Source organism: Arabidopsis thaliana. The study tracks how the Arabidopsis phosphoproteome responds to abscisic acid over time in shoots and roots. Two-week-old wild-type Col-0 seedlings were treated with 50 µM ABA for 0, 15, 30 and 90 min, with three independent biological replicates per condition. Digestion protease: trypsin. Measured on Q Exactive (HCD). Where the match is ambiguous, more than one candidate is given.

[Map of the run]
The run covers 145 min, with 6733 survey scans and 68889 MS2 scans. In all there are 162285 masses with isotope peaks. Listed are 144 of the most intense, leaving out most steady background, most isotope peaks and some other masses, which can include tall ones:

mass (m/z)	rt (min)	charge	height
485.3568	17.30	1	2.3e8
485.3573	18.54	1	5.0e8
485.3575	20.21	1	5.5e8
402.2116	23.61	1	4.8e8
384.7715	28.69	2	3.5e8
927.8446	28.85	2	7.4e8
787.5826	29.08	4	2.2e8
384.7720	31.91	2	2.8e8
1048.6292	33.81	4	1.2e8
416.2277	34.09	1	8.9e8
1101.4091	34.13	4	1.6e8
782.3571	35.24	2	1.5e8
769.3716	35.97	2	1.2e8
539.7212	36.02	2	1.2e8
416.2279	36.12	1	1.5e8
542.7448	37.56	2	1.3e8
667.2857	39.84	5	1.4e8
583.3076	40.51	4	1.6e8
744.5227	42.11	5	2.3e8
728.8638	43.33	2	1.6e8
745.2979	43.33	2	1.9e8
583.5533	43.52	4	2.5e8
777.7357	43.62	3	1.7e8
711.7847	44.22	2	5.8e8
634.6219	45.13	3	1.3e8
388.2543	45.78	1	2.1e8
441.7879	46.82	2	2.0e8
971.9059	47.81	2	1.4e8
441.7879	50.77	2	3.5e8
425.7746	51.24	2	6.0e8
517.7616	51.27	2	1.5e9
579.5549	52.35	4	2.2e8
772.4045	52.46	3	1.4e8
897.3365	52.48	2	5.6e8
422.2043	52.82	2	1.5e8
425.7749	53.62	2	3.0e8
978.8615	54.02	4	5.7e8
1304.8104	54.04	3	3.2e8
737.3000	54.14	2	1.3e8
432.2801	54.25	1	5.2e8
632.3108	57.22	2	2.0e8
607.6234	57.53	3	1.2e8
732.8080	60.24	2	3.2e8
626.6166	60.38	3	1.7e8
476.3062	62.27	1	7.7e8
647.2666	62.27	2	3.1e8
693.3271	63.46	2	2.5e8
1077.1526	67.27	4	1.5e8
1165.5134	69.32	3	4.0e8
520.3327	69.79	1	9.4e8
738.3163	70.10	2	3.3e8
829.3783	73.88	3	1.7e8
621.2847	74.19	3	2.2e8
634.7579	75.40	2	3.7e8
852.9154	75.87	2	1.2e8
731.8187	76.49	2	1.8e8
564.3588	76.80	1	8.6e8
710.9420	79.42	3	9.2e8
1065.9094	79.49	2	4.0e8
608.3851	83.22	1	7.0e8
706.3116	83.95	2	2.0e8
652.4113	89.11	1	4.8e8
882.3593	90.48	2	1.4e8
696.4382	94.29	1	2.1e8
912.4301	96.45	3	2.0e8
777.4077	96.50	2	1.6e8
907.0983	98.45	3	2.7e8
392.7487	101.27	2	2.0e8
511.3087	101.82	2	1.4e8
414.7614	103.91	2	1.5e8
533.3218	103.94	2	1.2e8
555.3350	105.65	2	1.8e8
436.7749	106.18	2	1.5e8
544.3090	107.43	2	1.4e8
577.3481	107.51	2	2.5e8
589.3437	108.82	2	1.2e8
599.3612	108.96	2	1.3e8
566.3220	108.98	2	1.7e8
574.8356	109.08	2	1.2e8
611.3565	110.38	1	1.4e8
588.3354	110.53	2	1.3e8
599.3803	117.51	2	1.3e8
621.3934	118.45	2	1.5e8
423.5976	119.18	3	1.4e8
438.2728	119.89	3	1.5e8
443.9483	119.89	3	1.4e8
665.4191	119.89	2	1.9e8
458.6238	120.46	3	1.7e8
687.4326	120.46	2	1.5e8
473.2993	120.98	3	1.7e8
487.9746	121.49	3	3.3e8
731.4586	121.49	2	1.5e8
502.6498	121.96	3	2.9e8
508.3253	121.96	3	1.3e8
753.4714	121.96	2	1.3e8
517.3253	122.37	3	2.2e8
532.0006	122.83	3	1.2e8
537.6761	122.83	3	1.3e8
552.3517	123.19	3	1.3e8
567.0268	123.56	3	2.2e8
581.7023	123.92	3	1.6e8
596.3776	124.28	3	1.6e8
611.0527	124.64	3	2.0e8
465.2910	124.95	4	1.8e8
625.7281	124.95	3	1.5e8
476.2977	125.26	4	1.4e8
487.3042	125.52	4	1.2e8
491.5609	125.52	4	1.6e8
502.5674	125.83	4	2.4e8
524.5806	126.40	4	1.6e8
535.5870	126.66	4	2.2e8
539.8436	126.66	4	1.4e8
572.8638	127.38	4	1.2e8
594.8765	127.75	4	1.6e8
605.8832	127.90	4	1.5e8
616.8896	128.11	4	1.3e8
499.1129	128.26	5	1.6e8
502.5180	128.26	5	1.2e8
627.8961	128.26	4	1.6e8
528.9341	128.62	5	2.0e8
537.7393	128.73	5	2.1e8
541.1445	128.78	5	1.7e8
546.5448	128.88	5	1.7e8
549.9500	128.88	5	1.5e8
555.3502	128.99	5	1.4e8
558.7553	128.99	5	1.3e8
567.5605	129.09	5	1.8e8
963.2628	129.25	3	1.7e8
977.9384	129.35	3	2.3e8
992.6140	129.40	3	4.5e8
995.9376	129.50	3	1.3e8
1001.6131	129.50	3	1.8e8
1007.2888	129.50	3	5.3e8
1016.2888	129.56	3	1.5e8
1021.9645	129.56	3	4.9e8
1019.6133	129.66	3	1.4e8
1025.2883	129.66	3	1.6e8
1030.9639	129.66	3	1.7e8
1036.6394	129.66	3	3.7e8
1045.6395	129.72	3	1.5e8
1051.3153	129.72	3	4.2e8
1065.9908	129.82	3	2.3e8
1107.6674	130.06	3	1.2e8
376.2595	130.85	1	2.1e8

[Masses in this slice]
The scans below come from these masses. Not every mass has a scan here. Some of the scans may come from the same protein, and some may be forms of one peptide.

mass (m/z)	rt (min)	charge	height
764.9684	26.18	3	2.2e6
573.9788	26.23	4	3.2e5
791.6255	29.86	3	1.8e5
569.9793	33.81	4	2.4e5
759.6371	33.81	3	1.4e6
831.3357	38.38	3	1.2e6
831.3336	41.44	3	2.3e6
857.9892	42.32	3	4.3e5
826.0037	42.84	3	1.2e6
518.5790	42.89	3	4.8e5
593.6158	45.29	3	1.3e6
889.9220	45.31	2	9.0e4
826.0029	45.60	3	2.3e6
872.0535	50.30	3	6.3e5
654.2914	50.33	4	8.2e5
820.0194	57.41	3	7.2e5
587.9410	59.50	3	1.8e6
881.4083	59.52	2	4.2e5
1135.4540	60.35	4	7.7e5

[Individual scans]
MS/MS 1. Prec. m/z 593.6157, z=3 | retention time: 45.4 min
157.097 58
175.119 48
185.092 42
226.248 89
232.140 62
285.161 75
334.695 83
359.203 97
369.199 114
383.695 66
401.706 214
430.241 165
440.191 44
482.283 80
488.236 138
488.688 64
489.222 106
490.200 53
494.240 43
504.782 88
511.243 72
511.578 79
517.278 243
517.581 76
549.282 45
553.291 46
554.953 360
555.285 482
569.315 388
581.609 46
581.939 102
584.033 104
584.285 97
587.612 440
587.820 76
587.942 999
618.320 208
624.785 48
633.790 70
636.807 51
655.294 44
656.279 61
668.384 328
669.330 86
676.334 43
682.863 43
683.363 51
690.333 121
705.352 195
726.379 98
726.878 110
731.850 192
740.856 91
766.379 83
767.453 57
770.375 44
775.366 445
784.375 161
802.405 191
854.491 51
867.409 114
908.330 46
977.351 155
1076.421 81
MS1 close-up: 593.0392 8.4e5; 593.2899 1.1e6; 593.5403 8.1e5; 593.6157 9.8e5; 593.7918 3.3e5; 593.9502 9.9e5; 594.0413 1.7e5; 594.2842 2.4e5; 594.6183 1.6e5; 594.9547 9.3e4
Sequences that fit:
1. QPGSHPS(ph)PGSVVSLHGR | 0.98
Peak assignments:
157.097 58 none
175.119 48 y1
185.092 42 none
226.248 89 none
232.140 62 y2
285.161 75 y5²⁺
334.695 83 y6²⁺
359.203 97 none
369.199 114 y3
383.695 66 none
401.706 214 none
430.241 165 none
440.191 44 none
482.283 80 y4
488.236 138 none
488.688 64 none
489.222 106 b5-H2O
490.200 53 b5-NH3
494.240 43 none
504.782 88 y10²⁺
511.243 72 none
511.578 79 none
517.278 243 none
517.581 76 none
549.282 45 none
553.291 46 none
554.953 360 none
555.285 482 none
569.315 388 y5
581.609 46 none
581.939 102 none
584.033 104 none
584.285 97 none
587.612 440 parent-H2O³⁺
587.820 76 y12-H3PO4²⁺
587.942 999 parent-NH3³⁺
618.320 208 none
624.785 48 none
633.790 70 none
636.807 51 y12²⁺
655.294 44 none
656.279 61 none
668.384 328 y6
669.330 86 none
676.334 43 none
682.863 43 none
683.363 51 none
690.333 121 none
705.352 195 none
726.379 98 none
726.878 110 none
731.850 192 none
740.856 91 none
766.379 83 none
767.453 57 y7
770.375 44 none
775.366 445 none
784.375 161 none
802.405 191 none
854.491 51 y8
867.409 114 none
908.330 46 b9-NH3
977.351 155 none
1076.421 81 none

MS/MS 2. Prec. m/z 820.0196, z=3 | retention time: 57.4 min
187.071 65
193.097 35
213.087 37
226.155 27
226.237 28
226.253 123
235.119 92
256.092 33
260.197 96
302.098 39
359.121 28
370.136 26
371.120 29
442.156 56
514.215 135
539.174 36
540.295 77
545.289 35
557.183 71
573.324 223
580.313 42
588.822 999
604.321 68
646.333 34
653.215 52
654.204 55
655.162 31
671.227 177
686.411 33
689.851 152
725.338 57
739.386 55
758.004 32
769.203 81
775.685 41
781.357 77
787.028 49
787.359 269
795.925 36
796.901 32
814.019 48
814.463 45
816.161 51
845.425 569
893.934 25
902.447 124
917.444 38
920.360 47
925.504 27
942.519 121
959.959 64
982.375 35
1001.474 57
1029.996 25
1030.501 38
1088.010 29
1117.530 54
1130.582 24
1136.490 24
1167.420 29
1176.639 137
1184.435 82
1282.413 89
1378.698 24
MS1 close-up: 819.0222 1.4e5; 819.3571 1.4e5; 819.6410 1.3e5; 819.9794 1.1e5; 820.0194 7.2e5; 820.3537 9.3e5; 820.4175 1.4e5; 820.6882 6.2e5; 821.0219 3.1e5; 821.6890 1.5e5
Sequences that fit:
1. ADDGT(ph)DNPDVSDPHQQIPSEIK | 0.99
Peak assignments:
187.071 65 b2
193.097 35 none
213.087 37 int. PD
226.155 27 none
226.237 28 none
226.253 123 none
235.119 92 int. PH
256.092 33 none
260.197 96 y2
302.098 39 b3
359.121 28 b4
370.136 26 none
371.120 29 none
442.156 56 b5-H3PO4
514.215 135 int. PDVSD
539.174 36 none
540.295 77 y9²⁺
545.289 35 none
557.183 71 b6-H3PO4
573.324 223 y5
580.313 42 y10-NH3²⁺
588.822 999 y10²⁺
604.321 68 int. PHQQI
646.333 34 y11²⁺
653.215 52 none
654.204 55 none
655.162 31 b6
671.227 177 b7-H3PO4
686.411 33 y6
689.851 152 y12²⁺
725.338 57 none
739.386 55 y13²⁺
758.004 32 none
769.203 81 b7
775.685 41 none
781.357 77 none
787.028 49 none
787.359 269 parent-H3PO4³⁺
795.925 36 none
796.901 32 y14²⁺
814.019 48 parent-H2O³⁺
814.463 45 y7
816.161 51 none
845.425 569 y15²⁺
893.934 25 y16-NH3²⁺
902.447 124 y16²⁺
917.444 38 none
920.360 47 none
925.504 27 y8-NH3
942.519 121 y8
959.959 64 y17²⁺
982.375 35 b10-H3PO4
1001.474 57 y18-H3PO4²⁺
1029.996 25 y19-H3PO4²⁺
1030.501 38 y19-H3PO4²⁺ iso1
1088.010 29 none
1117.530 54 none
1130.582 24 none
1136.490 24 y20²⁺
1167.420 29 none
1176.639 137 y10
1184.435 82 b12-H3PO4
1282.413 89 b12
1378.698 24 y12

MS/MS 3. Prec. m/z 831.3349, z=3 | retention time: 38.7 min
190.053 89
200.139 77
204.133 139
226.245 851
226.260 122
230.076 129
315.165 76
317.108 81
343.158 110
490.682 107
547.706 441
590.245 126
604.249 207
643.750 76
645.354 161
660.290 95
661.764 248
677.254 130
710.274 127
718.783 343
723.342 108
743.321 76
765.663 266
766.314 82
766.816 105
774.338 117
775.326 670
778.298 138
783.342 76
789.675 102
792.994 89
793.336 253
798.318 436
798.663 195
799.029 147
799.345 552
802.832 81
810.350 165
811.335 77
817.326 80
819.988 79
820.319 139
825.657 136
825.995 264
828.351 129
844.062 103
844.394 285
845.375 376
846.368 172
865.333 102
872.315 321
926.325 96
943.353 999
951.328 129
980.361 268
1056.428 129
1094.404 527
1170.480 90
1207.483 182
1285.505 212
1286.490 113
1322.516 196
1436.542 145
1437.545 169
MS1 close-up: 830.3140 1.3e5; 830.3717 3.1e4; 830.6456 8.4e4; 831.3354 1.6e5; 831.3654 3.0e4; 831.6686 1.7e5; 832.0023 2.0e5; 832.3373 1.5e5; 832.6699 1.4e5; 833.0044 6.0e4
Sequences that fit:
1. M(ox)DREETSDNIDNIANNS(ph)GSEGK | 0.60
2. M(ox)DREETSDNIDNIANNSGS(ph)EGK | 0.40
Peak assignments for the first candidate:
190.053 89 none
200.139 77 none
204.133 139 y2
226.245 851 none
226.260 122 none
230.076 129 int. DN
315.165 76 y3-H2O
317.108 81 int. SDN
343.158 110 int. DNI
490.682 107 b8²⁺
547.706 441 b9²⁺
590.245 126 none
604.249 207 b10²⁺
643.750 76 none
645.354 161 none
660.290 95 y7-H3PO4
661.764 248 b11²⁺
677.254 130 b5
710.274 127 b12-NH3²⁺
718.783 343 b12²⁺
723.342 108 none
743.321 76 none
765.663 266 none
766.314 82 b13-H2O²⁺
766.816 105 b13-NH3²⁺
774.338 117 y8-H3PO4
775.326 670 b13²⁺
778.298 138 b6
783.342 76 none
789.675 102 none
792.994 89 none
793.336 253 none
798.318 436 none
798.663 195 parent-H3PO4³⁺
799.029 147 none
799.345 552 none
802.832 81 none
810.350 165 none
811.335 77 none
817.326 80 none
819.988 79 none
820.319 139 none
825.657 136 parent-NH3³⁺
825.995 264 parent-NH3³⁺ iso1
828.351 129 none
844.062 103 none
844.394 285 none
845.375 376 y9-H3PO4
846.368 172 none
865.333 102 b7
872.315 321 y8
926.325 96 y9-NH3
943.353 999 y9
951.328 129 none
980.361 268 b8
1056.428 129 y10
1094.404 527 b9
1170.480 90 y11
1207.483 182 b10
1285.505 212 y12
1286.490 113 none
1322.516 196 b11
1436.542 145 b12
1437.545 169 b12 iso1

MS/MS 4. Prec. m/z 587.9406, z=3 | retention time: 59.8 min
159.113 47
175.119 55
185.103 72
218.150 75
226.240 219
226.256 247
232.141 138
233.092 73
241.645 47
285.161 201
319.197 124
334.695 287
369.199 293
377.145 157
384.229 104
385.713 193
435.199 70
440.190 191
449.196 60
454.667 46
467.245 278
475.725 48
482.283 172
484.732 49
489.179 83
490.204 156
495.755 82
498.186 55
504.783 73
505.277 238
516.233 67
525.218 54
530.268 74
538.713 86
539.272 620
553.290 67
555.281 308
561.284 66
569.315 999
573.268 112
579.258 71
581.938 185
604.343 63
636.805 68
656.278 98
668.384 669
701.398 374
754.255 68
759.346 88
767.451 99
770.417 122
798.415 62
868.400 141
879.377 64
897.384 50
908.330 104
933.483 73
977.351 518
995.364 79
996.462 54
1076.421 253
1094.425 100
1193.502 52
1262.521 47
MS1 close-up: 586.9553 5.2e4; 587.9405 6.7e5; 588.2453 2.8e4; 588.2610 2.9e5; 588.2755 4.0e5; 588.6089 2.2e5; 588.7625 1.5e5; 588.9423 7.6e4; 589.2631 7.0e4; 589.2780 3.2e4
Relative to scan 1, this peptide measures about 17.03 Da lighter. Shared peaks include that scan's y4, y5, y5²⁺, y6, y6²⁺, y7, y10²⁺ and y12²⁺.
Sequences that fit:
1. (pyro)-QPGSHPS(ph)PGSVVSLHGR | 0.99
Peak assignments:
159.113 47 none
175.119 55 y1
185.103 72 y3²⁺
218.150 75 none
226.240 219 none
226.256 247 none
232.141 138 y2
233.092 73 none
241.645 47 y4²⁺
285.161 201 y5²⁺
319.197 124 none
334.695 287 y6²⁺
369.199 293 y3
377.145 157 none
384.229 104 y7²⁺
385.713 193 none
435.199 70 none
440.190 191 none
449.196 60 b10-H3PO4²⁺
454.667 46 b9²⁺
467.245 278 none
475.725 48 none
482.283 172 y4
484.732 49 none
489.179 83 b10-H2O²⁺
490.204 156 b5
495.755 82 none
498.186 55 b10²⁺
504.783 73 y10²⁺
505.277 238 none
516.233 67 none
525.218 54 none
530.268 74 none
538.713 86 b11-H2O²⁺
539.272 620 none
553.290 67 none
555.281 308 parent-H3PO4³⁺
561.284 66 none
569.315 999 y5
573.268 112 none
579.258 71 none
581.938 185 parent-H2O³⁺
604.343 63 none
636.805 68 y12²⁺
656.278 98 b7-H3PO4
668.384 669 y6
701.398 374 none
754.255 68 b7
759.346 88 none
767.451 99 y7
770.417 122 none
798.415 62 none
868.400 141 none
879.377 64 none
897.384 50 b10-H3PO4
908.330 104 b9
933.483 73 none
977.351 518 b10-H2O
995.364 79 b10
996.462 54 b11-H3PO4
1076.421 253 b11-H2O
1094.425 100 b11
1193.502 52 b12
1262.521 47 b13-H2O

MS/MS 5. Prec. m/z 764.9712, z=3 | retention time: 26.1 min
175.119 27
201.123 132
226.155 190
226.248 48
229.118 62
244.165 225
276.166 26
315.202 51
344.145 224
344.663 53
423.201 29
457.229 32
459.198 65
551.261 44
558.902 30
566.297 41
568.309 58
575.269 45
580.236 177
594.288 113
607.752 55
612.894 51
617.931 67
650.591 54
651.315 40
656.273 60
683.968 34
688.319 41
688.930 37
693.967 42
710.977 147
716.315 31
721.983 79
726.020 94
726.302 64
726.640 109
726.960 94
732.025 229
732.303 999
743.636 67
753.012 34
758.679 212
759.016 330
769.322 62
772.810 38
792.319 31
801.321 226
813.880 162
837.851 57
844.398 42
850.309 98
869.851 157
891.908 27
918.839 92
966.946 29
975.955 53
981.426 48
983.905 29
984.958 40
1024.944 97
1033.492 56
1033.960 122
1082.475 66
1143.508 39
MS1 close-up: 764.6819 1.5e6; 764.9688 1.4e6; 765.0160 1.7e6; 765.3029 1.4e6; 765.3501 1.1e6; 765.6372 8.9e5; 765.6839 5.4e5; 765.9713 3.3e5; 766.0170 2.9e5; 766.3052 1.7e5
Sequences that fit:
1. DIDIHGGSGEGGGGS(ph)GGDHQM(ox)TR | 0.99
Peak assignments:
175.119 27 y1
201.123 132 a2
226.155 190 none
226.248 48 none
229.118 62 b2
244.165 225 none
276.166 26 y2
315.202 51 none
344.145 224 b3
344.663 53 y5²⁺
423.201 29 y3
457.229 32 b4
459.198 65 y8²⁺
551.261 44 y4
558.902 30 none
566.297 41 a5
568.309 58 none
575.269 45 none
580.236 177 none
594.288 113 b5
607.752 55 y13-H3PO4²⁺
612.894 51 none
617.931 67 none
650.591 54 y20³⁺
651.315 40 b6
656.273 60 none
683.968 34 none
688.319 41 y5
688.930 37 y21³⁺
693.967 42 none
710.977 147 none
716.315 31 none
721.983 79 none
726.020 94 none
726.302 64 none
726.640 109 none
726.960 94 none
732.025 229 none
732.303 999 parent-H3PO4³⁺
743.636 67 parent-CH4SO³⁺
753.012 34 none
758.679 212 none
759.016 330 none
769.322 62 none
772.810 38 y17-H3PO4²⁺
792.319 31 none
801.321 226 y18-H3PO4²⁺
813.880 162 none
837.851 57 none
844.398 42 none
850.309 98 y18²⁺
869.851 157 y19-H3PO4²⁺
891.908 27 none
918.839 92 y19²⁺
966.946 29 none
975.955 53 none
981.426 48 b10
983.905 29 y21-H3PO4²⁺
984.958 40 none
1024.944 97 none
1033.492 56 none
1033.960 122 none
1082.475 66 none
1143.508 39 none

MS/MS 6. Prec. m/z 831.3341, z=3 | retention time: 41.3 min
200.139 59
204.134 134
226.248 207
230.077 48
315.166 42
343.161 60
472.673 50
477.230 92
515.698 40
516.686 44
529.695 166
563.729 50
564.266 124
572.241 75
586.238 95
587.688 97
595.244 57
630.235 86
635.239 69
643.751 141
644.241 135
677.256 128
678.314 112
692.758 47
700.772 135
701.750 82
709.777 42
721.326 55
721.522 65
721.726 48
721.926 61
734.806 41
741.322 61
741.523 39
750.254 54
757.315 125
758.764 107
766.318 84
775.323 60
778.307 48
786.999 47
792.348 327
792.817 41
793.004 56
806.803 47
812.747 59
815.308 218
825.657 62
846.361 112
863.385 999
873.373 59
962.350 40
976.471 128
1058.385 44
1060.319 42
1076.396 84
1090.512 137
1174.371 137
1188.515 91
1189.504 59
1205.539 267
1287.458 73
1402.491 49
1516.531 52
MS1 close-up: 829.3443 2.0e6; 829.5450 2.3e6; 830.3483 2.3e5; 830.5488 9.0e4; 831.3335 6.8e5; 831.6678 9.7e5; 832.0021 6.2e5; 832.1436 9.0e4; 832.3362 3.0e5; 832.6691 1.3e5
Sequences that fit:
1. M(ox)DREETS(ph)DNIDNIANNSGSEGK | 0.90
2. M(ox)DREET(ph)SDNIDNIANNSGSEGK | 0.05
Peak assignments for the first candidate:
200.139 59 none
204.134 134 y2
226.248 207 none
230.077 48 int. DN
315.166 42 y3-H2O
343.161 60 int. DNI
472.673 50 none
477.230 92 y5
515.698 40 none
516.686 44 none
529.695 166 none
563.729 50 none
564.266 124 y6
572.241 75 none
586.238 95 none
587.688 97 b9²⁺
595.244 57 b10-H3PO4²⁺
630.235 86 none
635.239 69 none
643.751 141 none
644.241 135 none
677.256 128 b5
678.314 112 none
692.758 47 none
700.772 135 none
701.750 82 b11²⁺
709.777 42 b12-H3PO4²⁺
721.326 55 none
721.522 65 none
721.726 48 none
721.926 61 none
734.806 41 none
741.322 61 none
741.523 39 none
750.254 54 b12-NH3²⁺
757.315 125 none
758.764 107 b12²⁺
766.318 84 b13-H3PO4²⁺
775.323 60 y8-NH3
778.307 48 b6
786.999 47 none
792.348 327 y8
792.817 41 none
793.004 56 none
806.803 47 b13-NH3²⁺
812.747 59 none
815.308 218 b13²⁺
825.657 62 parent-NH3³⁺
846.361 112 y9-NH3
863.385 999 y9
873.373 59 none
962.350 40 b8-H3PO4
976.471 128 y10
1058.385 44 none
1060.319 42 b8
1076.396 84 b9-H3PO4
1090.512 137 y11
1174.371 137 b9
1188.515 91 y12-NH3
1189.504 59 none
1205.539 267 y12
1287.458 73 b10
1402.491 49 b11
1516.531 52 b12

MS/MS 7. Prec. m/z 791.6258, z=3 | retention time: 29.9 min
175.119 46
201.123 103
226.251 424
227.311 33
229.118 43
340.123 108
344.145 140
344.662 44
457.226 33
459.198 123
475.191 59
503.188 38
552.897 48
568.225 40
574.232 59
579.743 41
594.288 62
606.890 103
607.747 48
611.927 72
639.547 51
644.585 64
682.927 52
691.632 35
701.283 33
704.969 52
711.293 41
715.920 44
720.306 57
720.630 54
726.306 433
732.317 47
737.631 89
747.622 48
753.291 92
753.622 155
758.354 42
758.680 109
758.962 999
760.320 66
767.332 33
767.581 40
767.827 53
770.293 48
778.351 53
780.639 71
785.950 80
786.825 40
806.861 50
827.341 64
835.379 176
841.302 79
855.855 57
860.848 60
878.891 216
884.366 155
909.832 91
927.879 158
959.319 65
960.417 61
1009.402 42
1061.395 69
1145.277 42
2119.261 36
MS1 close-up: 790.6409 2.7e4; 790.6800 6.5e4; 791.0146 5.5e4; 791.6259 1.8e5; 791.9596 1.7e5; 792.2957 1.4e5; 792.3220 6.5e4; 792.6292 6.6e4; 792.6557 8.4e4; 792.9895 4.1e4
Relative to scan 5, the neutral mass is about 79.96 Da heavier. Shared peaks include that scan's b2, b3, b4, b5, y1, y5²⁺ and y8²⁺. Shifted by that mass: that scan's b10 to 1061.395.
Sequences that fit:
1. DIDIHGGS(ph)GEGGGGS(ph)GGDHQM(ox)TR | 0.90
Peak assignments:
175.119 46 y1
201.123 103 a2
226.251 424 none
227.311 33 none
229.118 43 b2
340.123 108 none
344.145 140 b3
344.662 44 y5²⁺
457.226 33 b4
459.198 123 y8²⁺
475.191 59 none
503.188 38 none
552.897 48 none
568.225 40 none
574.232 59 none
579.743 41 none
594.288 62 b5
606.890 103 none
607.747 48 y13-H3PO4²⁺
611.927 72 none
639.547 51 none
644.585 64 none
682.927 52 none
691.632 35 none
701.283 33 none
704.969 52 none
711.293 41 none
715.920 44 none
720.306 57 none
720.630 54 none
726.306 433 none
732.317 47 none
737.631 89 none
747.622 48 none
753.291 92 none
753.622 155 none
758.354 42 none
758.680 109 none
758.962 999 parent-H3PO4³⁺
760.320 66 none
767.332 33 none
767.581 40 none
767.827 53 none
770.293 48 parent-CH4SO³⁺
778.351 53 none
780.639 71 none
785.950 80 parent-NH3³⁺
786.825 40 none
806.861 50 none
827.341 64 none
835.379 176 none
841.302 79 y18-H3PO4²⁺
855.855 57 none
860.848 60 none
878.891 216 none
884.366 155 none
909.832 91 y19-H3PO4²⁺
927.879 158 none
959.319 65 none
960.417 61 none
1009.402 42 none
1061.395 69 b10
1145.277 42 none
2119.261 36 none

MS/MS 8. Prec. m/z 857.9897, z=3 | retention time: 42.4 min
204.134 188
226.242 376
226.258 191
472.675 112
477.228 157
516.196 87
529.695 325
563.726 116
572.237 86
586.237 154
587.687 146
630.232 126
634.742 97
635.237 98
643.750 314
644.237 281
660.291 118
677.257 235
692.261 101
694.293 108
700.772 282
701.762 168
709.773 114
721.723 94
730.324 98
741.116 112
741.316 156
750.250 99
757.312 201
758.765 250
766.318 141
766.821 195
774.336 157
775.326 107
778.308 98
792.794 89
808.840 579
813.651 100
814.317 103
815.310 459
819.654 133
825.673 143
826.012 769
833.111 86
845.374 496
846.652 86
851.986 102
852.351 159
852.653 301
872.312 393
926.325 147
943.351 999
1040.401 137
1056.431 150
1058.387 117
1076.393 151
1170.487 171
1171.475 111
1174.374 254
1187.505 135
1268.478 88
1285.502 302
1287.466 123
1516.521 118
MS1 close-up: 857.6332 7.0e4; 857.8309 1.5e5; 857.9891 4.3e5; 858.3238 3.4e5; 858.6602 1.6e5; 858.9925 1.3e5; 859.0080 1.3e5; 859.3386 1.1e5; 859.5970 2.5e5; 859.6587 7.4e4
Relative to scan 6, the neutral mass is about 79.97 Da heavier. Shared peaks include scan 6's b9, b9²⁺, b10, b12, b12²⁺, b13²⁺, y2 and y5. Moved by the same mass: scan 6's y6 to 644.237, y8 to 872.312, y9 to 943.351, y10 to 1056.431, y11 to 1170.487.
Sequences that fit:
1. M(ox)DREETS(ph)DNIDNIANNS(ph)GSEGK | 0.85
2. M(ox)DREETS(ph)DNIDNIANNSGS(ph)EGK | 0.10
Peak assignments for the first candidate:
204.134 188 y2
226.242 376 none
226.258 191 none
472.675 112 none
477.228 157 y5
516.196 87 none
529.695 325 none
563.726 116 none
572.237 86 none
586.237 154 none
587.687 146 b9²⁺
630.232 126 none
634.742 97 y12-NH3²⁺
635.237 98 b10-H2O²⁺
643.750 314 none
644.237 281 y6
660.291 118 y7-H3PO4
677.257 235 b5
692.261 101 none
694.293 108 none
700.772 282 none
701.762 168 none
709.773 114 b12-H3PO4²⁺
721.723 94 none
730.324 98 none
741.116 112 none
741.316 156 none
750.250 99 b12-NH3²⁺
757.312 201 none
758.765 250 b12²⁺
766.318 141 b13-H3PO4²⁺
766.821 195 b13-H3PO4²⁺ iso1
774.336 157 y8-H3PO4
775.326 107 none
778.308 98 b6
792.794 89 none
808.840 579 none
813.651 100 none
814.317 103 none
815.310 459 b13²⁺
819.654 133 none
825.673 143 none
826.012 769 none
833.111 86 none
845.374 496 y9-H3PO4
846.652 86 none
851.986 102 parent-H2O³⁺
852.351 159 none
852.653 301 none
872.312 393 y8
926.325 147 y9-NH3
943.351 999 y9
1040.401 137 none
1056.431 150 y10
1058.387 117 none
1076.393 151 b9-H3PO4
1170.487 171 y11
1171.475 111 none
1174.374 254 b9
1187.505 135 none
1268.478 88 y12-NH3
1285.502 302 y12
1287.466 123 b10
1516.521 118 b12

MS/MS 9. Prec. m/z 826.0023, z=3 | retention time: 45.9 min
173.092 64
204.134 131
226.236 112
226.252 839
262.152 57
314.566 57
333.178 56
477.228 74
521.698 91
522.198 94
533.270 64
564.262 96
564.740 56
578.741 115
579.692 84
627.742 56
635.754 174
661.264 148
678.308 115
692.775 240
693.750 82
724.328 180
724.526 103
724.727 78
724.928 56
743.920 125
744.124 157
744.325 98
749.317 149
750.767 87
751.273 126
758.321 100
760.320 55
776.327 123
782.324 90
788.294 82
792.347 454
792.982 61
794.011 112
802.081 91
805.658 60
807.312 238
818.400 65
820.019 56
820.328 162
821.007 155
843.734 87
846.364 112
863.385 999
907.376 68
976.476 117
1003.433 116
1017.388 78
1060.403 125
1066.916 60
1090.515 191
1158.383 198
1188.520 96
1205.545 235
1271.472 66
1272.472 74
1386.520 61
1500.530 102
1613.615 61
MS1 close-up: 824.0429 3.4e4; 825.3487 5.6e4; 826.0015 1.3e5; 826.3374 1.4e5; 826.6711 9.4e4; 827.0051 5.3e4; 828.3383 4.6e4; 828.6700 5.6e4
Compared with scan 6, the neutral mass is about 16.00 Da lighter. Shared peaks include that scan's y2, y5, y6, y8, y9, y10, y11 and y12. Moved by the same mass, divided by the ion's charge: that scan's b5 to 661.264, b9 to 1158.383, b9²⁺ to 579.692, b10 to 1271.472, b11²⁺ to 693.750.
Sequences that fit:
1. MDREETS(ph)DNIDNIANNSGSEGK | 0.65
2. MDREET(ph)SDNIDNIANNSGSEGK | 0.30
Peak assignments for the first candidate:
173.092 64 none
204.134 131 y2
226.236 112 none
226.252 839 none
262.152 57 none
314.566 57 none
333.178 56 y3
477.228 74 y5
521.698 91 none
522.198 94 none
533.270 64 none
564.262 96 y6
564.740 56 none
578.741 115 none
579.692 84 b9²⁺
627.742 56 none
635.754 174 none
661.264 148 b5
678.308 115 y7
692.775 240 none
693.750 82 b11²⁺
724.328 180 none
724.526 103 none
724.727 78 none
724.928 56 none
743.920 125 none
744.124 157 none
744.325 98 none
749.317 149 none
750.767 87 b12²⁺
751.273 126 b12²⁺ iso1
758.321 100 b13-H3PO4²⁺
760.320 55 none
776.327 123 none
782.324 90 y21³⁺
788.294 82 none
792.347 454 y8
792.982 61 none
794.011 112 none
802.081 91 none
805.658 60 none
807.312 238 b13²⁺
818.400 65 none
820.019 56 none
820.328 162 parent-NH3³⁺
821.007 155 none
843.734 87 none
846.364 112 y9-NH3
863.385 999 y9
907.376 68 none
976.476 117 y10
1003.433 116 none
1017.388 78 none
1060.403 125 b9-H3PO4
1066.916 60 none
1090.515 191 y11
1158.383 198 b9
1188.520 96 y12-NH3
1205.545 235 y12
1271.472 66 b10
1272.472 74 b10 iso1
1386.520 61 none
1500.530 102 b12
1613.615 61 b13

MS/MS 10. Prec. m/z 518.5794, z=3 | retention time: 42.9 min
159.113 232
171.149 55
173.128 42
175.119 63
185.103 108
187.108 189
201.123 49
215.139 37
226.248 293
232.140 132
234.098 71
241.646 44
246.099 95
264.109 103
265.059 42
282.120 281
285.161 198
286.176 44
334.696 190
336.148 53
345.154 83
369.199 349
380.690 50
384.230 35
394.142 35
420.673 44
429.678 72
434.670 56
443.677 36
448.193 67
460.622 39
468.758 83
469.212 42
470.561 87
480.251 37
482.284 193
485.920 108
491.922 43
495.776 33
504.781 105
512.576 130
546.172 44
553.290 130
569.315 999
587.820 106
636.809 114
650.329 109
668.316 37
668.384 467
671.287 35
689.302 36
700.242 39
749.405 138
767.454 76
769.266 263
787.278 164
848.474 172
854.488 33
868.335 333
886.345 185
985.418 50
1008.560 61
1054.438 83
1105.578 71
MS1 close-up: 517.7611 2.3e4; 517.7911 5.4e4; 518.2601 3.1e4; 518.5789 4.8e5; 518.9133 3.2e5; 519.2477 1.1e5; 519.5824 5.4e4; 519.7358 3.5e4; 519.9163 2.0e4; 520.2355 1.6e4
Against scan 1, this peptide measures about 225.11 Da lighter. The peaks in common include that scan's y5, y5²⁺, y6, y6²⁺, y7, y8, y10²⁺ and y12²⁺.
Sequences that fit:
1. GSHPS(ph)PGSVVSLHGR | 0.99
Peak assignments:
159.113 232 int. SV-CO
171.149 55 none
173.128 42 int. SL-CO
175.119 63 y1
185.103 108 y3²⁺
187.108 189 int. SV
201.123 49 int. SL
215.139 37 none
226.248 293 none
232.140 132 y2
234.098 71 none
241.646 44 y4²⁺
246.099 95 none
264.109 103 b3-H2O
265.059 42 int. PS(ph)
282.120 281 b3
285.161 198 y5²⁺
286.176 44 int. SVV
334.696 190 y6²⁺
336.148 53 none
345.154 83 b8-H3PO4²⁺
369.199 349 y3
380.690 50 none
384.230 35 y7²⁺
394.142 35 b8²⁺
420.673 44 none
429.678 72 none
434.670 56 b9-H2O²⁺
443.677 36 b9²⁺
448.193 67 b5-H3PO4
460.622 39 none
468.758 83 none
469.212 42 none
470.561 87 y13³⁺
480.251 37 none
482.284 193 y4
485.920 108 parent-H3PO4³⁺
491.922 43 none
495.776 33 y10-H2O²⁺
504.781 105 y10²⁺
512.576 130 parent-H2O³⁺
546.172 44 b5
553.290 130 none
569.315 999 y5
587.820 106 y12-H3PO4²⁺
636.809 114 y12²⁺
650.329 109 none
668.316 37 none
668.384 467 y6
671.287 35 none
689.302 36 b8-H3PO4
700.242 39 b7
749.405 138 none
767.454 76 y7
769.266 263 b8-H2O
787.278 164 b8
848.474 172 none
854.488 33 y8
868.335 333 b9-H2O
886.345 185 b9
985.418 50 b10
1008.560 61 y10
1054.438 83 b11-H2O
1105.578 71 none

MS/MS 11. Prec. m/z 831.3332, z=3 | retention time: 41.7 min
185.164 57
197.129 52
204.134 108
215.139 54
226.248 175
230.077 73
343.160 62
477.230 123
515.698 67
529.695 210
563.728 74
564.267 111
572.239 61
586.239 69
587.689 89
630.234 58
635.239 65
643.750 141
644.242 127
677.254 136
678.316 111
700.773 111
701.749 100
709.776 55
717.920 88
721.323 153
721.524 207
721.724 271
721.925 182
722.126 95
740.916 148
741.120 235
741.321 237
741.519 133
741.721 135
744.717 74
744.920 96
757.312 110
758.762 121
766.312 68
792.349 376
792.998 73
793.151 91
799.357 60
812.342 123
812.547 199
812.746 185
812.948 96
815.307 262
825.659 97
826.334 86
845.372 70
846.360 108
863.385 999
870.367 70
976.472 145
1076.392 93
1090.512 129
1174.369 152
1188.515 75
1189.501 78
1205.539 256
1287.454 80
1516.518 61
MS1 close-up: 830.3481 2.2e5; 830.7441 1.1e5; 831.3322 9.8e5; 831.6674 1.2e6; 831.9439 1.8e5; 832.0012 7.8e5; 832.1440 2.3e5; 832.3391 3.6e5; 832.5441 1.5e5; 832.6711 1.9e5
Same precursor as scan 6 and at about the same time. Recurring here: that scan's y2, y5, y6, y8, y9, y10, y11 and y12.
Sequences that fit:
1. M(ox)DREETS(ph)DNIDNIANNSGSEGK | 0.70
2. M(ox)DREET(ph)SDNIDNIANNSGSEGK | 0.30
Peak assignments for the first candidate:
185.164 57 none
197.129 52 none
204.134 108 y2
215.139 54 none
226.248 175 none
230.077 73 int. DN
343.160 62 int. DNI
477.230 123 y5
515.698 67 none
529.695 210 none
563.728 74 none
564.267 111 y6
572.239 61 none
586.239 69 none
587.689 89 b9²⁺
630.234 58 none
635.239 65 none
643.750 141 none
644.242 127 none
677.254 136 b5
678.316 111 none
700.773 111 none
701.749 100 b11²⁺
709.776 55 b12-H3PO4²⁺
717.920 88 none
721.323 153 none
721.524 207 none
721.724 271 none
721.925 182 none
722.126 95 none
740.916 148 none
741.120 235 none
741.321 237 none
741.519 133 none
741.721 135 none
744.717 74 none
744.920 96 none
757.312 110 none
758.762 121 b12²⁺
766.312 68 b13-H3PO4²⁺
792.349 376 y8
792.998 73 none
793.151 91 none
799.357 60 none
812.342 123 none
812.547 199 none
812.746 185 none
812.948 96 none
815.307 262 b13²⁺
825.659 97 parent-NH3³⁺
826.334 86 none
845.372 70 y9-H2O
846.360 108 y9-NH3
863.385 999 y9
870.367 70 none
976.472 145 y10
1076.392 93 b9-H3PO4
1090.512 129 y11
1174.369 152 b9
1188.515 75 y12-NH3
1189.501 78 none
1205.539 256 y12
1287.454 80 b10
1516.518 61 b12

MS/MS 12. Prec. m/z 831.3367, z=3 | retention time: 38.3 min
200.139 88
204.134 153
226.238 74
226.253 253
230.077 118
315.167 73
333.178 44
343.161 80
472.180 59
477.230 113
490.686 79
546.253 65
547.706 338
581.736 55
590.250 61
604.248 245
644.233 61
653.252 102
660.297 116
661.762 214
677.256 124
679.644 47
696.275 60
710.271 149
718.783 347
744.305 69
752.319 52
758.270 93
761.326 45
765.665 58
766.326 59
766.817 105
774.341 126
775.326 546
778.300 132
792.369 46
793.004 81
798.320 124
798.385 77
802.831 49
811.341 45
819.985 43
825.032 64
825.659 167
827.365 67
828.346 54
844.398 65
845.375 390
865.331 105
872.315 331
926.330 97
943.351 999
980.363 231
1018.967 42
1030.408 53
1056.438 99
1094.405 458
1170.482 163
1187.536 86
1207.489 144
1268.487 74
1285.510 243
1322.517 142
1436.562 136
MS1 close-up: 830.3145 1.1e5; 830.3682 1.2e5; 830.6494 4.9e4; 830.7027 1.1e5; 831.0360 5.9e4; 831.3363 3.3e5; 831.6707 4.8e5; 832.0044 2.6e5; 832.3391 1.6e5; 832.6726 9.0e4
Same precursor as scan 6, but 3 min earlier. A modification may sit on another residue here, which would move the fragments between the two sites. The peaks in common include scan 6's b5, b6, y2 and y5.
Sequences that fit:
1. M(ox)DREETSDNIDNIANNS(ph)GSEGK | 0.90
2. M(ox)DREETSDNIDNIANNSGS(ph)EGK | 0.05
Peak assignments for the first candidate:
200.139 88 none
204.134 153 y2
226.238 74 none
226.253 253 none
230.077 118 int. DN
315.167 73 y3-H2O
333.178 44 y3
343.161 80 int. DNI
472.180 59 y9²⁺
477.230 113 y5
490.686 79 b8²⁺
546.253 65 y6-H3PO4
547.706 338 b9²⁺
581.736 55 none
590.250 61 none
604.248 245 b10²⁺
644.233 61 y6
653.252 102 b11-NH3²⁺
660.297 116 y7-H3PO4
661.762 214 b11²⁺
677.256 124 b5
679.644 47 none
696.275 60 none
710.271 149 b12-NH3²⁺
718.783 347 b12²⁺
744.305 69 none
752.319 52 none
758.270 93 y7
761.326 45 none
765.665 58 none
766.326 59 b13-H2O²⁺
766.817 105 b13-NH3²⁺
774.341 126 y8-H3PO4
775.326 546 b13²⁺
778.300 132 b6
792.369 46 none
793.004 81 none
798.320 124 none
798.385 77 none
802.831 49 none
811.341 45 none
819.985 43 none
825.032 64 none
825.659 167 parent-NH3³⁺
827.365 67 none
828.346 54 none
844.398 65 none
845.375 390 y9-H3PO4
865.331 105 b7
872.315 331 y8
926.330 97 y9-NH3
943.351 999 y9
980.363 231 b8
1018.967 42 none
1030.408 53 b9-CH4SO
1056.438 99 y10
1094.405 458 b9
1170.482 163 y11
1187.536 86 y12-H3PO4
1207.489 144 b10
1268.487 74 y12-NH3
1285.510 243 y12
1322.517 142 b11
1436.562 136 b12

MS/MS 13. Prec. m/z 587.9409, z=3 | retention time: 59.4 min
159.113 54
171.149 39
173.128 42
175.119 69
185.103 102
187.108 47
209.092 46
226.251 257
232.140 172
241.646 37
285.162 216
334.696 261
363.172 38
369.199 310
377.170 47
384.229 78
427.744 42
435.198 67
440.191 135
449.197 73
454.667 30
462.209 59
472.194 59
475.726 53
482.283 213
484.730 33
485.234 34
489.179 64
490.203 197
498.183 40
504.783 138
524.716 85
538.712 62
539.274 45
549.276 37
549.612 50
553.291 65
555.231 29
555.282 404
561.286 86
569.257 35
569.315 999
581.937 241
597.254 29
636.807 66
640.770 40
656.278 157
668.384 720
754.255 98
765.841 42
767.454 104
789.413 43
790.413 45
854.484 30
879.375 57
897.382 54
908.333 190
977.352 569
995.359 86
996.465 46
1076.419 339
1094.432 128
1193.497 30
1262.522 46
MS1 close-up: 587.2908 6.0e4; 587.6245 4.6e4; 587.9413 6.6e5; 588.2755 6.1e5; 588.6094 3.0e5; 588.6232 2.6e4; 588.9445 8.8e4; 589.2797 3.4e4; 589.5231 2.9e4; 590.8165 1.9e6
Same precursor as scan 4 and at about the same time. The peaks in common include scan 4's y5, y5²⁺, y6, y6²⁺, y7, y7²⁺, y10²⁺ and y12²⁺.
Sequences that fit:
1. (pyro)-QPGSHPS(ph)PGSVVSLHGR | 0.99
Peak assignments:
159.113 54 int. SV-CO
171.149 39 none
173.128 42 none
175.119 69 y1
185.103 102 y3²⁺
187.108 47 int. SV
209.092 46 b2
226.251 257 none
232.140 172 y2
241.646 37 y4²⁺
285.162 216 y5²⁺
334.696 261 y6²⁺
363.172 38 none
369.199 310 y3
377.170 47 b8-H3PO4²⁺
384.229 78 y7²⁺
427.744 42 y8²⁺
435.198 67 none
440.191 135 none
449.197 73 b10-H3PO4²⁺
454.667 30 b9²⁺
462.209 59 a5
472.194 59 b5-H2O
475.726 53 none
482.283 213 y4
484.730 33 none
485.234 34 none
489.179 64 b10-H2O²⁺
490.203 197 b5
498.183 40 b10²⁺
504.783 138 y10²⁺
524.716 85 none
538.712 62 b11-H2O²⁺
539.274 45 none
549.276 37 none
549.612 50 none
553.291 65 none
555.231 29 none
555.282 404 parent-H3PO4³⁺
561.286 86 none
569.257 35 none
569.315 999 y5
581.937 241 parent-H2O³⁺
597.254 29 b12²⁺
636.807 66 y12²⁺
640.770 40 b13²⁺
656.278 157 b7-H3PO4
668.384 720 y6
754.255 98 b7
765.841 42 b15²⁺
767.454 104 y7
789.413 43 none
790.413 45 none
854.484 30 y8
879.375 57 none
897.382 54 b10-H3PO4
908.333 190 b9
977.352 569 b10-H2O
995.359 86 b10
996.465 46 none
1076.419 339 b11-H2O
1094.432 128 b11
1193.497 30 b12
1262.522 46 b13-H2O

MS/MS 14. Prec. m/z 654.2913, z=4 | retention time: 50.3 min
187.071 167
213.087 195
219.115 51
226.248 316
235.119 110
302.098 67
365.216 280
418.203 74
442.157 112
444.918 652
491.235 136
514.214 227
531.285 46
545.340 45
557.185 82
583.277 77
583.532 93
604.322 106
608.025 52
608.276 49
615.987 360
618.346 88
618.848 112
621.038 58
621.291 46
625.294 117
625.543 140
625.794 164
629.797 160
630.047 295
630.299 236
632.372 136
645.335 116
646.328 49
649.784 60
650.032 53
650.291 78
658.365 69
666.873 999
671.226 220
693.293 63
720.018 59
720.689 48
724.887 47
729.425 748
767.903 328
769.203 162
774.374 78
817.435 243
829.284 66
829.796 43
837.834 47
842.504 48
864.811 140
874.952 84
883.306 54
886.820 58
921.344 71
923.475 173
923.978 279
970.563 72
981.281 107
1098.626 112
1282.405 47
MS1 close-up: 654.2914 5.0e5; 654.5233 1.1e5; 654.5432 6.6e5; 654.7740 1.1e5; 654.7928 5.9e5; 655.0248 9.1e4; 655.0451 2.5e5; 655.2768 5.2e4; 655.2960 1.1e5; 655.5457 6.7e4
Compared with scan 2, the neutral mass is about 156.10 Da heavier. Recurring here: that scan's b2, b3, b7 and b12. Moved by the same mass, divided by the ion's charge: scan 2's y5 to 729.425 (y6 here), y6 to 842.504 (y7 here), y7 to 970.563 (y8 here), y8 to 1098.626 (y9 here), y9²⁺ to 618.346 (y10²⁺ here).
Sequences that fit:
1. ADDGT(ph)DNPDVSDPHQQIPSEIKR | 0.99
Peak assignments:
187.071 167 b2
213.087 195 int. PD
219.115 51 none
226.248 316 none
235.119 110 int. PH
302.098 67 b3
365.216 280 y6²⁺
418.203 74 none
442.157 112 b5-H3PO4
444.918 652 y11³⁺
491.235 136 int. PHQQ
514.214 227 int. PDVSD
531.285 46 none
545.340 45 y4
557.185 82 b6-H3PO4
583.277 77 none
583.532 93 none
604.322 106 int. PHQQI
608.025 52 none
608.276 49 none
615.987 360 y16³⁺
618.346 88 y10²⁺
618.848 112 y10²⁺ iso1
621.038 58 none
621.291 46 none
625.294 117 none
625.543 140 none
625.794 164 none
629.797 160 parent-H3PO4⁴⁺
630.047 295 parent-H3PO4⁴⁺ iso1
630.299 236 parent-H3PO4⁴⁺ iso2
632.372 136 y5
645.335 116 none
646.328 49 none
649.784 60 parent-H2O⁴⁺
650.032 53 parent-NH3⁴⁺
650.291 78 none
658.365 69 y11-NH3²⁺
666.873 999 y11²⁺
671.226 220 b7-H3PO4
693.293 63 none
720.018 59 none
720.689 48 none
724.887 47 none
729.425 748 y6
767.903 328 y13²⁺
769.203 162 b7
774.374 78 none
817.435 243 y14²⁺
829.284 66 none
829.796 43 none
837.834 47 b16-H3PO4²⁺
842.504 48 y7
864.811 140 none
874.952 84 y15²⁺
883.306 54 b9-H3PO4
886.820 58 b16²⁺
921.344 71 none
923.475 173 y16²⁺
923.978 279 y16²⁺ iso1
970.563 72 y8
981.281 107 b9
1098.626 112 y9
1282.405 47 b12

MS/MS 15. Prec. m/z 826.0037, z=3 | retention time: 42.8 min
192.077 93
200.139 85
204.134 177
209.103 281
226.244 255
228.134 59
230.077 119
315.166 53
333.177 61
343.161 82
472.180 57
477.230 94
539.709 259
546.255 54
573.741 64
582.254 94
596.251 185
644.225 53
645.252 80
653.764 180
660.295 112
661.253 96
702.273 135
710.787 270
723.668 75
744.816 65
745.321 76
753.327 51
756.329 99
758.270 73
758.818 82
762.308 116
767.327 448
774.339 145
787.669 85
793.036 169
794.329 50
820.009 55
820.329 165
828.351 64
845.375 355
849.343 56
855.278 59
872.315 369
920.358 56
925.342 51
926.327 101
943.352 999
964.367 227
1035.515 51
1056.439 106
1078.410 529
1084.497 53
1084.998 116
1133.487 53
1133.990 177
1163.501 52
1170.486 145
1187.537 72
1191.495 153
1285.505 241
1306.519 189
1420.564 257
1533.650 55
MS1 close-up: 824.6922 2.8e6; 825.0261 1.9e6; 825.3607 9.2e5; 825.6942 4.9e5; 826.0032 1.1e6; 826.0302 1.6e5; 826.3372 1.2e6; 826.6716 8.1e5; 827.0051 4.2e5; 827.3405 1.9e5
Relative to scan 6, the neutral mass is about 15.99 Da lighter. The peaks in common include that scan's y2 and y5. Moved by the same mass: scan 6's b6 to 762.308.
Sequences that fit:
1. MDREETSDNIDNIANNS(ph)GSEGK | 0.90
2. MDREETSDNIDNIANNSGS(ph)EGK | 0.10
Peak assignments for the first candidate:
192.077 93 none
200.139 85 int. NI-CO
204.134 177 y2
209.103 281 none
226.244 255 none
228.134 59 int. NI
230.077 119 int. DN
315.166 53 y3-H2O
333.177 61 y3
343.161 82 int. DNI
472.180 57 y9²⁺
477.230 94 y5
539.709 259 b9²⁺
546.255 54 y6-H3PO4
573.741 64 none
582.254 94 none
596.251 185 b10²⁺
644.225 53 y6
645.252 80 b11-NH3²⁺
653.764 180 b11²⁺
660.295 112 y7-H3PO4
661.253 96 none
702.273 135 b12-NH3²⁺
710.787 270 b12²⁺
723.668 75 none
744.816 65 none
745.321 76 none
753.327 51 none
756.329 99 none
758.270 73 y7
758.818 82 b13-NH3²⁺
762.308 116 b6
767.327 448 b13²⁺
774.339 145 y8-H3PO4
787.669 85 none
793.036 169 none
794.329 50 b14-NH3²⁺
820.009 55 none
820.329 165 parent-NH3³⁺
828.351 64 none
845.375 355 y9-H3PO4
849.343 56 b7
855.278 59 none
872.315 369 y8
920.358 56 none
925.342 51 y9-H2O
926.327 101 y9-NH3
943.352 999 y9
964.367 227 b8
1035.515 51 none
1056.439 106 y10
1078.410 529 b9
1084.497 53 none
1084.998 116 none
1133.487 53 none
1133.990 177 none
1163.501 52 a10
1170.486 145 y11
1187.537 72 y12-H3PO4
1191.495 153 b10
1285.505 241 y12
1306.519 189 b11
1420.564 257 b12
1533.650 55 b13

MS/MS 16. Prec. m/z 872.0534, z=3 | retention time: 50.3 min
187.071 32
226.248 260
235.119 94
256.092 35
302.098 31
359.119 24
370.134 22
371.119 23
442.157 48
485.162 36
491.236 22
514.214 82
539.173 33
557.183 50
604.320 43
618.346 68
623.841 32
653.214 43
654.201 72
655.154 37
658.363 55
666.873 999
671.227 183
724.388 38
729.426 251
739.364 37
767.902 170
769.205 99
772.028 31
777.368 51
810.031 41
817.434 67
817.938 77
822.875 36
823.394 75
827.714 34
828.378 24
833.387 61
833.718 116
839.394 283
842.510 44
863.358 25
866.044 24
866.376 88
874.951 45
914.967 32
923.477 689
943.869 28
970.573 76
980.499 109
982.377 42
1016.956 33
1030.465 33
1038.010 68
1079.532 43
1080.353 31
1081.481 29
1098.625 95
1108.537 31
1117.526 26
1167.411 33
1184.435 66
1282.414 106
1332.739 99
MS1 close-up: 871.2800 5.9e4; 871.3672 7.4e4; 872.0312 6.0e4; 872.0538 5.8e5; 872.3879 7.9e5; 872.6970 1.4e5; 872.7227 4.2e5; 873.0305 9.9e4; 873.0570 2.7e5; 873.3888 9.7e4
The same neutral mass as scan 14, at another charge and at about the same time. Shared peaks include that scan's y8, y9, y10²⁺, y11²⁺, y13²⁺, y14²⁺, y15²⁺ and y16²⁺.
Sequences that fit:
1. ADDGT(ph)DNPDVSDPHQQIPSEIKR | 0.99
Peak assignments:
187.071 32 b2
226.248 260 none
235.119 94 int. PH
256.092 35 none
302.098 31 b3
359.119 24 b4
370.134 22 none
371.119 23 none
442.157 48 b5-H3PO4
485.162 36 none
491.236 22 int. PHQQ
514.214 82 int. PDVSD
539.173 33 none
557.183 50 b6-H3PO4
604.320 43 int. PHQQI
618.346 68 y10²⁺
623.841 32 none
653.214 43 none
654.201 72 none
655.154 37 none
658.363 55 y11-NH3²⁺
666.873 999 y11²⁺
671.227 183 b7-H3PO4
724.388 38 y12²⁺
729.426 251 y6
739.364 37 none
767.902 170 y13²⁺
769.205 99 b7
772.028 31 none
777.368 51 none
810.031 41 y21³⁺
817.434 67 y14²⁺
817.938 77 y14²⁺ iso1
822.875 36 none
823.394 75 none
827.714 34 none
828.378 24 none
833.387 61 none
833.718 116 none
839.394 283 parent-H3PO4³⁺
842.510 44 y7
863.358 25 none
866.044 24 parent-H2O³⁺
866.376 88 parent-NH3³⁺
874.951 45 y15²⁺
914.967 32 y16-NH3²⁺
923.477 689 y16²⁺
943.869 28 none
970.573 76 y8
980.499 109 y17²⁺
982.377 42 b10-H3PO4
1016.956 33 none
1030.465 33 none
1038.010 68 y18²⁺
1079.532 43 y19-H3PO4²⁺
1080.353 31 b10
1081.481 29 none
1098.625 95 y9
1108.537 31 none
1117.526 26 none
1167.411 33 none
1184.435 66 b12-H3PO4
1282.414 106 b12
1332.739 99 y11

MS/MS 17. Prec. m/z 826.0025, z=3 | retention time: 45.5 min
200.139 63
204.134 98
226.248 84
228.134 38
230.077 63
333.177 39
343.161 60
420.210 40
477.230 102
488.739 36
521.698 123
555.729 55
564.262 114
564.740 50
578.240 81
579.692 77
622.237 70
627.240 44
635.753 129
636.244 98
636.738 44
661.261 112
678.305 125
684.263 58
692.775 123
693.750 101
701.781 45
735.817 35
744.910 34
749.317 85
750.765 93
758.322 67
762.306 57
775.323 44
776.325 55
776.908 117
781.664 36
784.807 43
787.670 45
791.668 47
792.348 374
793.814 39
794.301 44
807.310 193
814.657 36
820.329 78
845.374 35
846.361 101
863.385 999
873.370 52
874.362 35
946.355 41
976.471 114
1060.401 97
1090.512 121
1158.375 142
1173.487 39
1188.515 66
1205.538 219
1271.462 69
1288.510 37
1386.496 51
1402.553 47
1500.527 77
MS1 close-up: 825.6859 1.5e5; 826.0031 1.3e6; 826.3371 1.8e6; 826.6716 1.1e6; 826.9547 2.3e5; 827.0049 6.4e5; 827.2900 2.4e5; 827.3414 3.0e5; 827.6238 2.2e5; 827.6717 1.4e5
Same precursor as scan 15, but 3 min later. A modification may sit on another residue here, which would move the fragments between the two sites. Recurring here: scan 15's b6, y2, y3 and y5.
Sequences that fit:
1. MDREETS(ph)DNIDNIANNSGSEGK | 0.95
Peak assignments:
200.139 63 int. NI-CO
204.134 98 y2
226.248 84 none
228.134 38 int. NI
230.077 63 int. DN
333.177 39 y3
343.161 60 int. DNI
420.210 40 y4
477.230 102 y5
488.739 36 y10²⁺
521.698 123 none
555.729 55 none
564.262 114 y6
564.740 50 none
578.240 81 none
579.692 77 b9²⁺
622.237 70 none
627.240 44 none
635.753 129 none
636.244 98 none
636.738 44 none
661.261 112 b5
678.305 125 y7
684.263 58 none
692.775 123 none
693.750 101 b11²⁺
701.781 45 b12-H3PO4²⁺
735.817 35 none
744.910 34 none
749.317 85 none
750.765 93 b12²⁺
758.322 67 b13-H3PO4²⁺
762.306 57 b6
775.323 44 y8-NH3
776.325 55 none
776.908 117 none
781.664 36 none
784.807 43 none
787.670 45 none
791.668 47 none
792.348 374 y8
793.814 39 none
794.301 44 none
807.310 193 b13²⁺
814.657 36 none
820.329 78 parent-NH3³⁺
845.374 35 y9-H2O
846.361 101 y9-NH3
863.385 999 y9
873.370 52 none
874.362 35 none
946.355 41 b8-H3PO4
976.471 114 y10
1060.401 97 b9-H3PO4
1090.512 121 y11
1158.375 142 b9
1173.487 39 b10-H3PO4
1188.515 66 y12-NH3
1205.538 219 y12
1271.462 69 b10
1288.510 37 b11-H3PO4
1386.496 51 b11
1402.553 47 b12-H3PO4
1500.527 77 b12

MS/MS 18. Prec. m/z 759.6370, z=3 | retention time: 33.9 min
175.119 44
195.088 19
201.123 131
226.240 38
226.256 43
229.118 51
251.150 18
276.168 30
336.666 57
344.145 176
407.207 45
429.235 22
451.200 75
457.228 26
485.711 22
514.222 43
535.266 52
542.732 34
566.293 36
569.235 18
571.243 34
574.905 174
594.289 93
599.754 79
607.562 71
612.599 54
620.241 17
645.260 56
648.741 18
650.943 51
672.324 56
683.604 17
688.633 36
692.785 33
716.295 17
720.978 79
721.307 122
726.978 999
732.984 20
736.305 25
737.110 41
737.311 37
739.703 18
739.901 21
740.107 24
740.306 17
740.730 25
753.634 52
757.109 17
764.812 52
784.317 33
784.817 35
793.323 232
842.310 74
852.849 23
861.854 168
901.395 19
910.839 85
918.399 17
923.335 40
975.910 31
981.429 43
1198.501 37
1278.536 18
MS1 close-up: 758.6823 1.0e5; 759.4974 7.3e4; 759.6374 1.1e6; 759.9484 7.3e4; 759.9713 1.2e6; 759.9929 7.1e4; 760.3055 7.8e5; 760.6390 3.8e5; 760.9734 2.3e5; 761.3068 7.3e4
Compared with scan 5, the neutral mass is about 16.00 Da lighter. Shared peaks include scan 5's b2, b3, b4, b5, b10, y1 and y2. Moved by the same mass, divided by the ion's charge: scan 5's y3 to 407.207, y4 to 535.266, y5 to 672.324, y5²⁺ to 336.666, y8²⁺ to 451.200.
Sequences that fit:
1. DIDIHGGSGEGGGGS(ph)GGDHQMTR | 0.99
Peak assignments:
175.119 44 y1
195.088 19 int. HG
201.123 131 a2
226.240 38 none
226.256 43 none
229.118 51 b2
251.150 18 int. IH
276.168 30 y2
336.666 57 y5²⁺
344.145 176 b3
407.207 45 y3
429.235 22 a4
451.200 75 y8²⁺
457.228 26 b4
485.711 22 y9-H3PO4²⁺
514.222 43 y10-H3PO4²⁺
535.266 52 y4
542.732 34 y11-H3PO4²⁺
566.293 36 a5
569.235 18 none
571.243 34 y12-H3PO4²⁺
574.905 174 none
594.289 93 b5
599.754 79 y13-H3PO4²⁺
607.562 71 none
612.599 54 none
620.241 17 none
645.260 56 y20³⁺
648.741 18 y13²⁺
650.943 51 none
672.324 56 y5
683.604 17 y21³⁺
688.633 36 none
692.785 33 y15-H3PO4²⁺
716.295 17 none
720.978 79 none
721.307 122 none
726.978 999 parent-H3PO4³⁺
732.984 20 none
736.305 25 y16-H3PO4²⁺
737.110 41 none
737.311 37 none
739.703 18 none
739.901 21 none
740.107 24 none
740.306 17 none
740.730 25 none
753.634 52 parent-H2O³⁺
757.109 17 none
764.812 52 y17-H3PO4²⁺
784.317 33 none
784.817 35 none
793.323 232 y18-H3PO4²⁺
842.310 74 y18²⁺
852.849 23 none
861.854 168 y19-H3PO4²⁺
901.395 19 y8
910.839 85 y19²⁺
918.399 17 y20-H3PO4²⁺
923.335 40 none
975.910 31 y21-H3PO4²⁺
981.429 43 b10
1198.501 37 y13-H3PO4
1278.536 18 b15-H3PO4

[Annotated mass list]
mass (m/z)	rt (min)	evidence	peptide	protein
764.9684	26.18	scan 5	DIDIHGGSGEGGGGS(ph)GGDHQM(ox)TR	AHL24
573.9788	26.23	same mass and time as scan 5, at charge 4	DIDIHGGSGEGGGGS(ph)GGDHQM(ox)TR	AHL24
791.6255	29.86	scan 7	DIDIHGGS(ph)GEGGGGS(ph)GGDHQM(ox)TR	AHL24
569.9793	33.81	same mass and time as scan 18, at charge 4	DIDIHGGSGEGGGGS(ph)GGDHQMTR	AHL24
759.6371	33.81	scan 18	DIDIHGGSGEGGGGS(ph)GGDHQMTR	AHL24
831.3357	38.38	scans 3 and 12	M(ox)DREETSDNIDNIANNS(ph)GSEGK (site uncertain)	AHL24
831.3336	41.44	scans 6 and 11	M(ox)DREETS(ph)DNIDNIANNSGSEGK (site uncertain)	AHL24
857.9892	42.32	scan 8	M(ox)DREETS(ph)DNIDNIANNS(ph)GSEGK (site uncertain)	AHL24
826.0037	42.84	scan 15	MDREETSDNIDNIANNS(ph)GSEGK (site uncertain)	AHL24
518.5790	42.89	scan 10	GSHPS(ph)PGSVVSLHGR	AHL24
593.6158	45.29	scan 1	QPGSHPS(ph)PGSVVSLHGR	AHL24
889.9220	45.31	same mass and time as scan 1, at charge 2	QPGSHPS(ph)PGSVVSLHGR	AHL24
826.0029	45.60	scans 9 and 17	MDREETS(ph)DNIDNIANNSGSEGK	AHL24
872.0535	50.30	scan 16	ADDGT(ph)DNPDVSDPHQQIPSEIKR	MCM7
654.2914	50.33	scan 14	ADDGT(ph)DNPDVSDPHQQIPSEIKR	MCM7
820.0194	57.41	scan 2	ADDGT(ph)DNPDVSDPHQQIPSEIK	MCM7
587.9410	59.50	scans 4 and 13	(pyro)-QPGSHPS(ph)PGSVVSLHGR	AHL24
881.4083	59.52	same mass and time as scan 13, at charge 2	(pyro)-QPGSHPS(ph)PGSVVSLHGR	AHL24
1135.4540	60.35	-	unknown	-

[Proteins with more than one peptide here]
- Scans 1, 3, 4, 5, 6, 7, 8, 9, 10, 11, 12, 13, 15, 17 and 18: 4 peptides of AT-hook motif nuclear-localized protein 24 (AHL24, O49662). These scans cover residues 61-105 and 176-192 of its 324 residues.
- Scans 2, 14 and 16: 2 peptides of DNA replication licensing factor MCM7 (MCM7, P43299). These scans cover residues 104-126 of its 716 residues.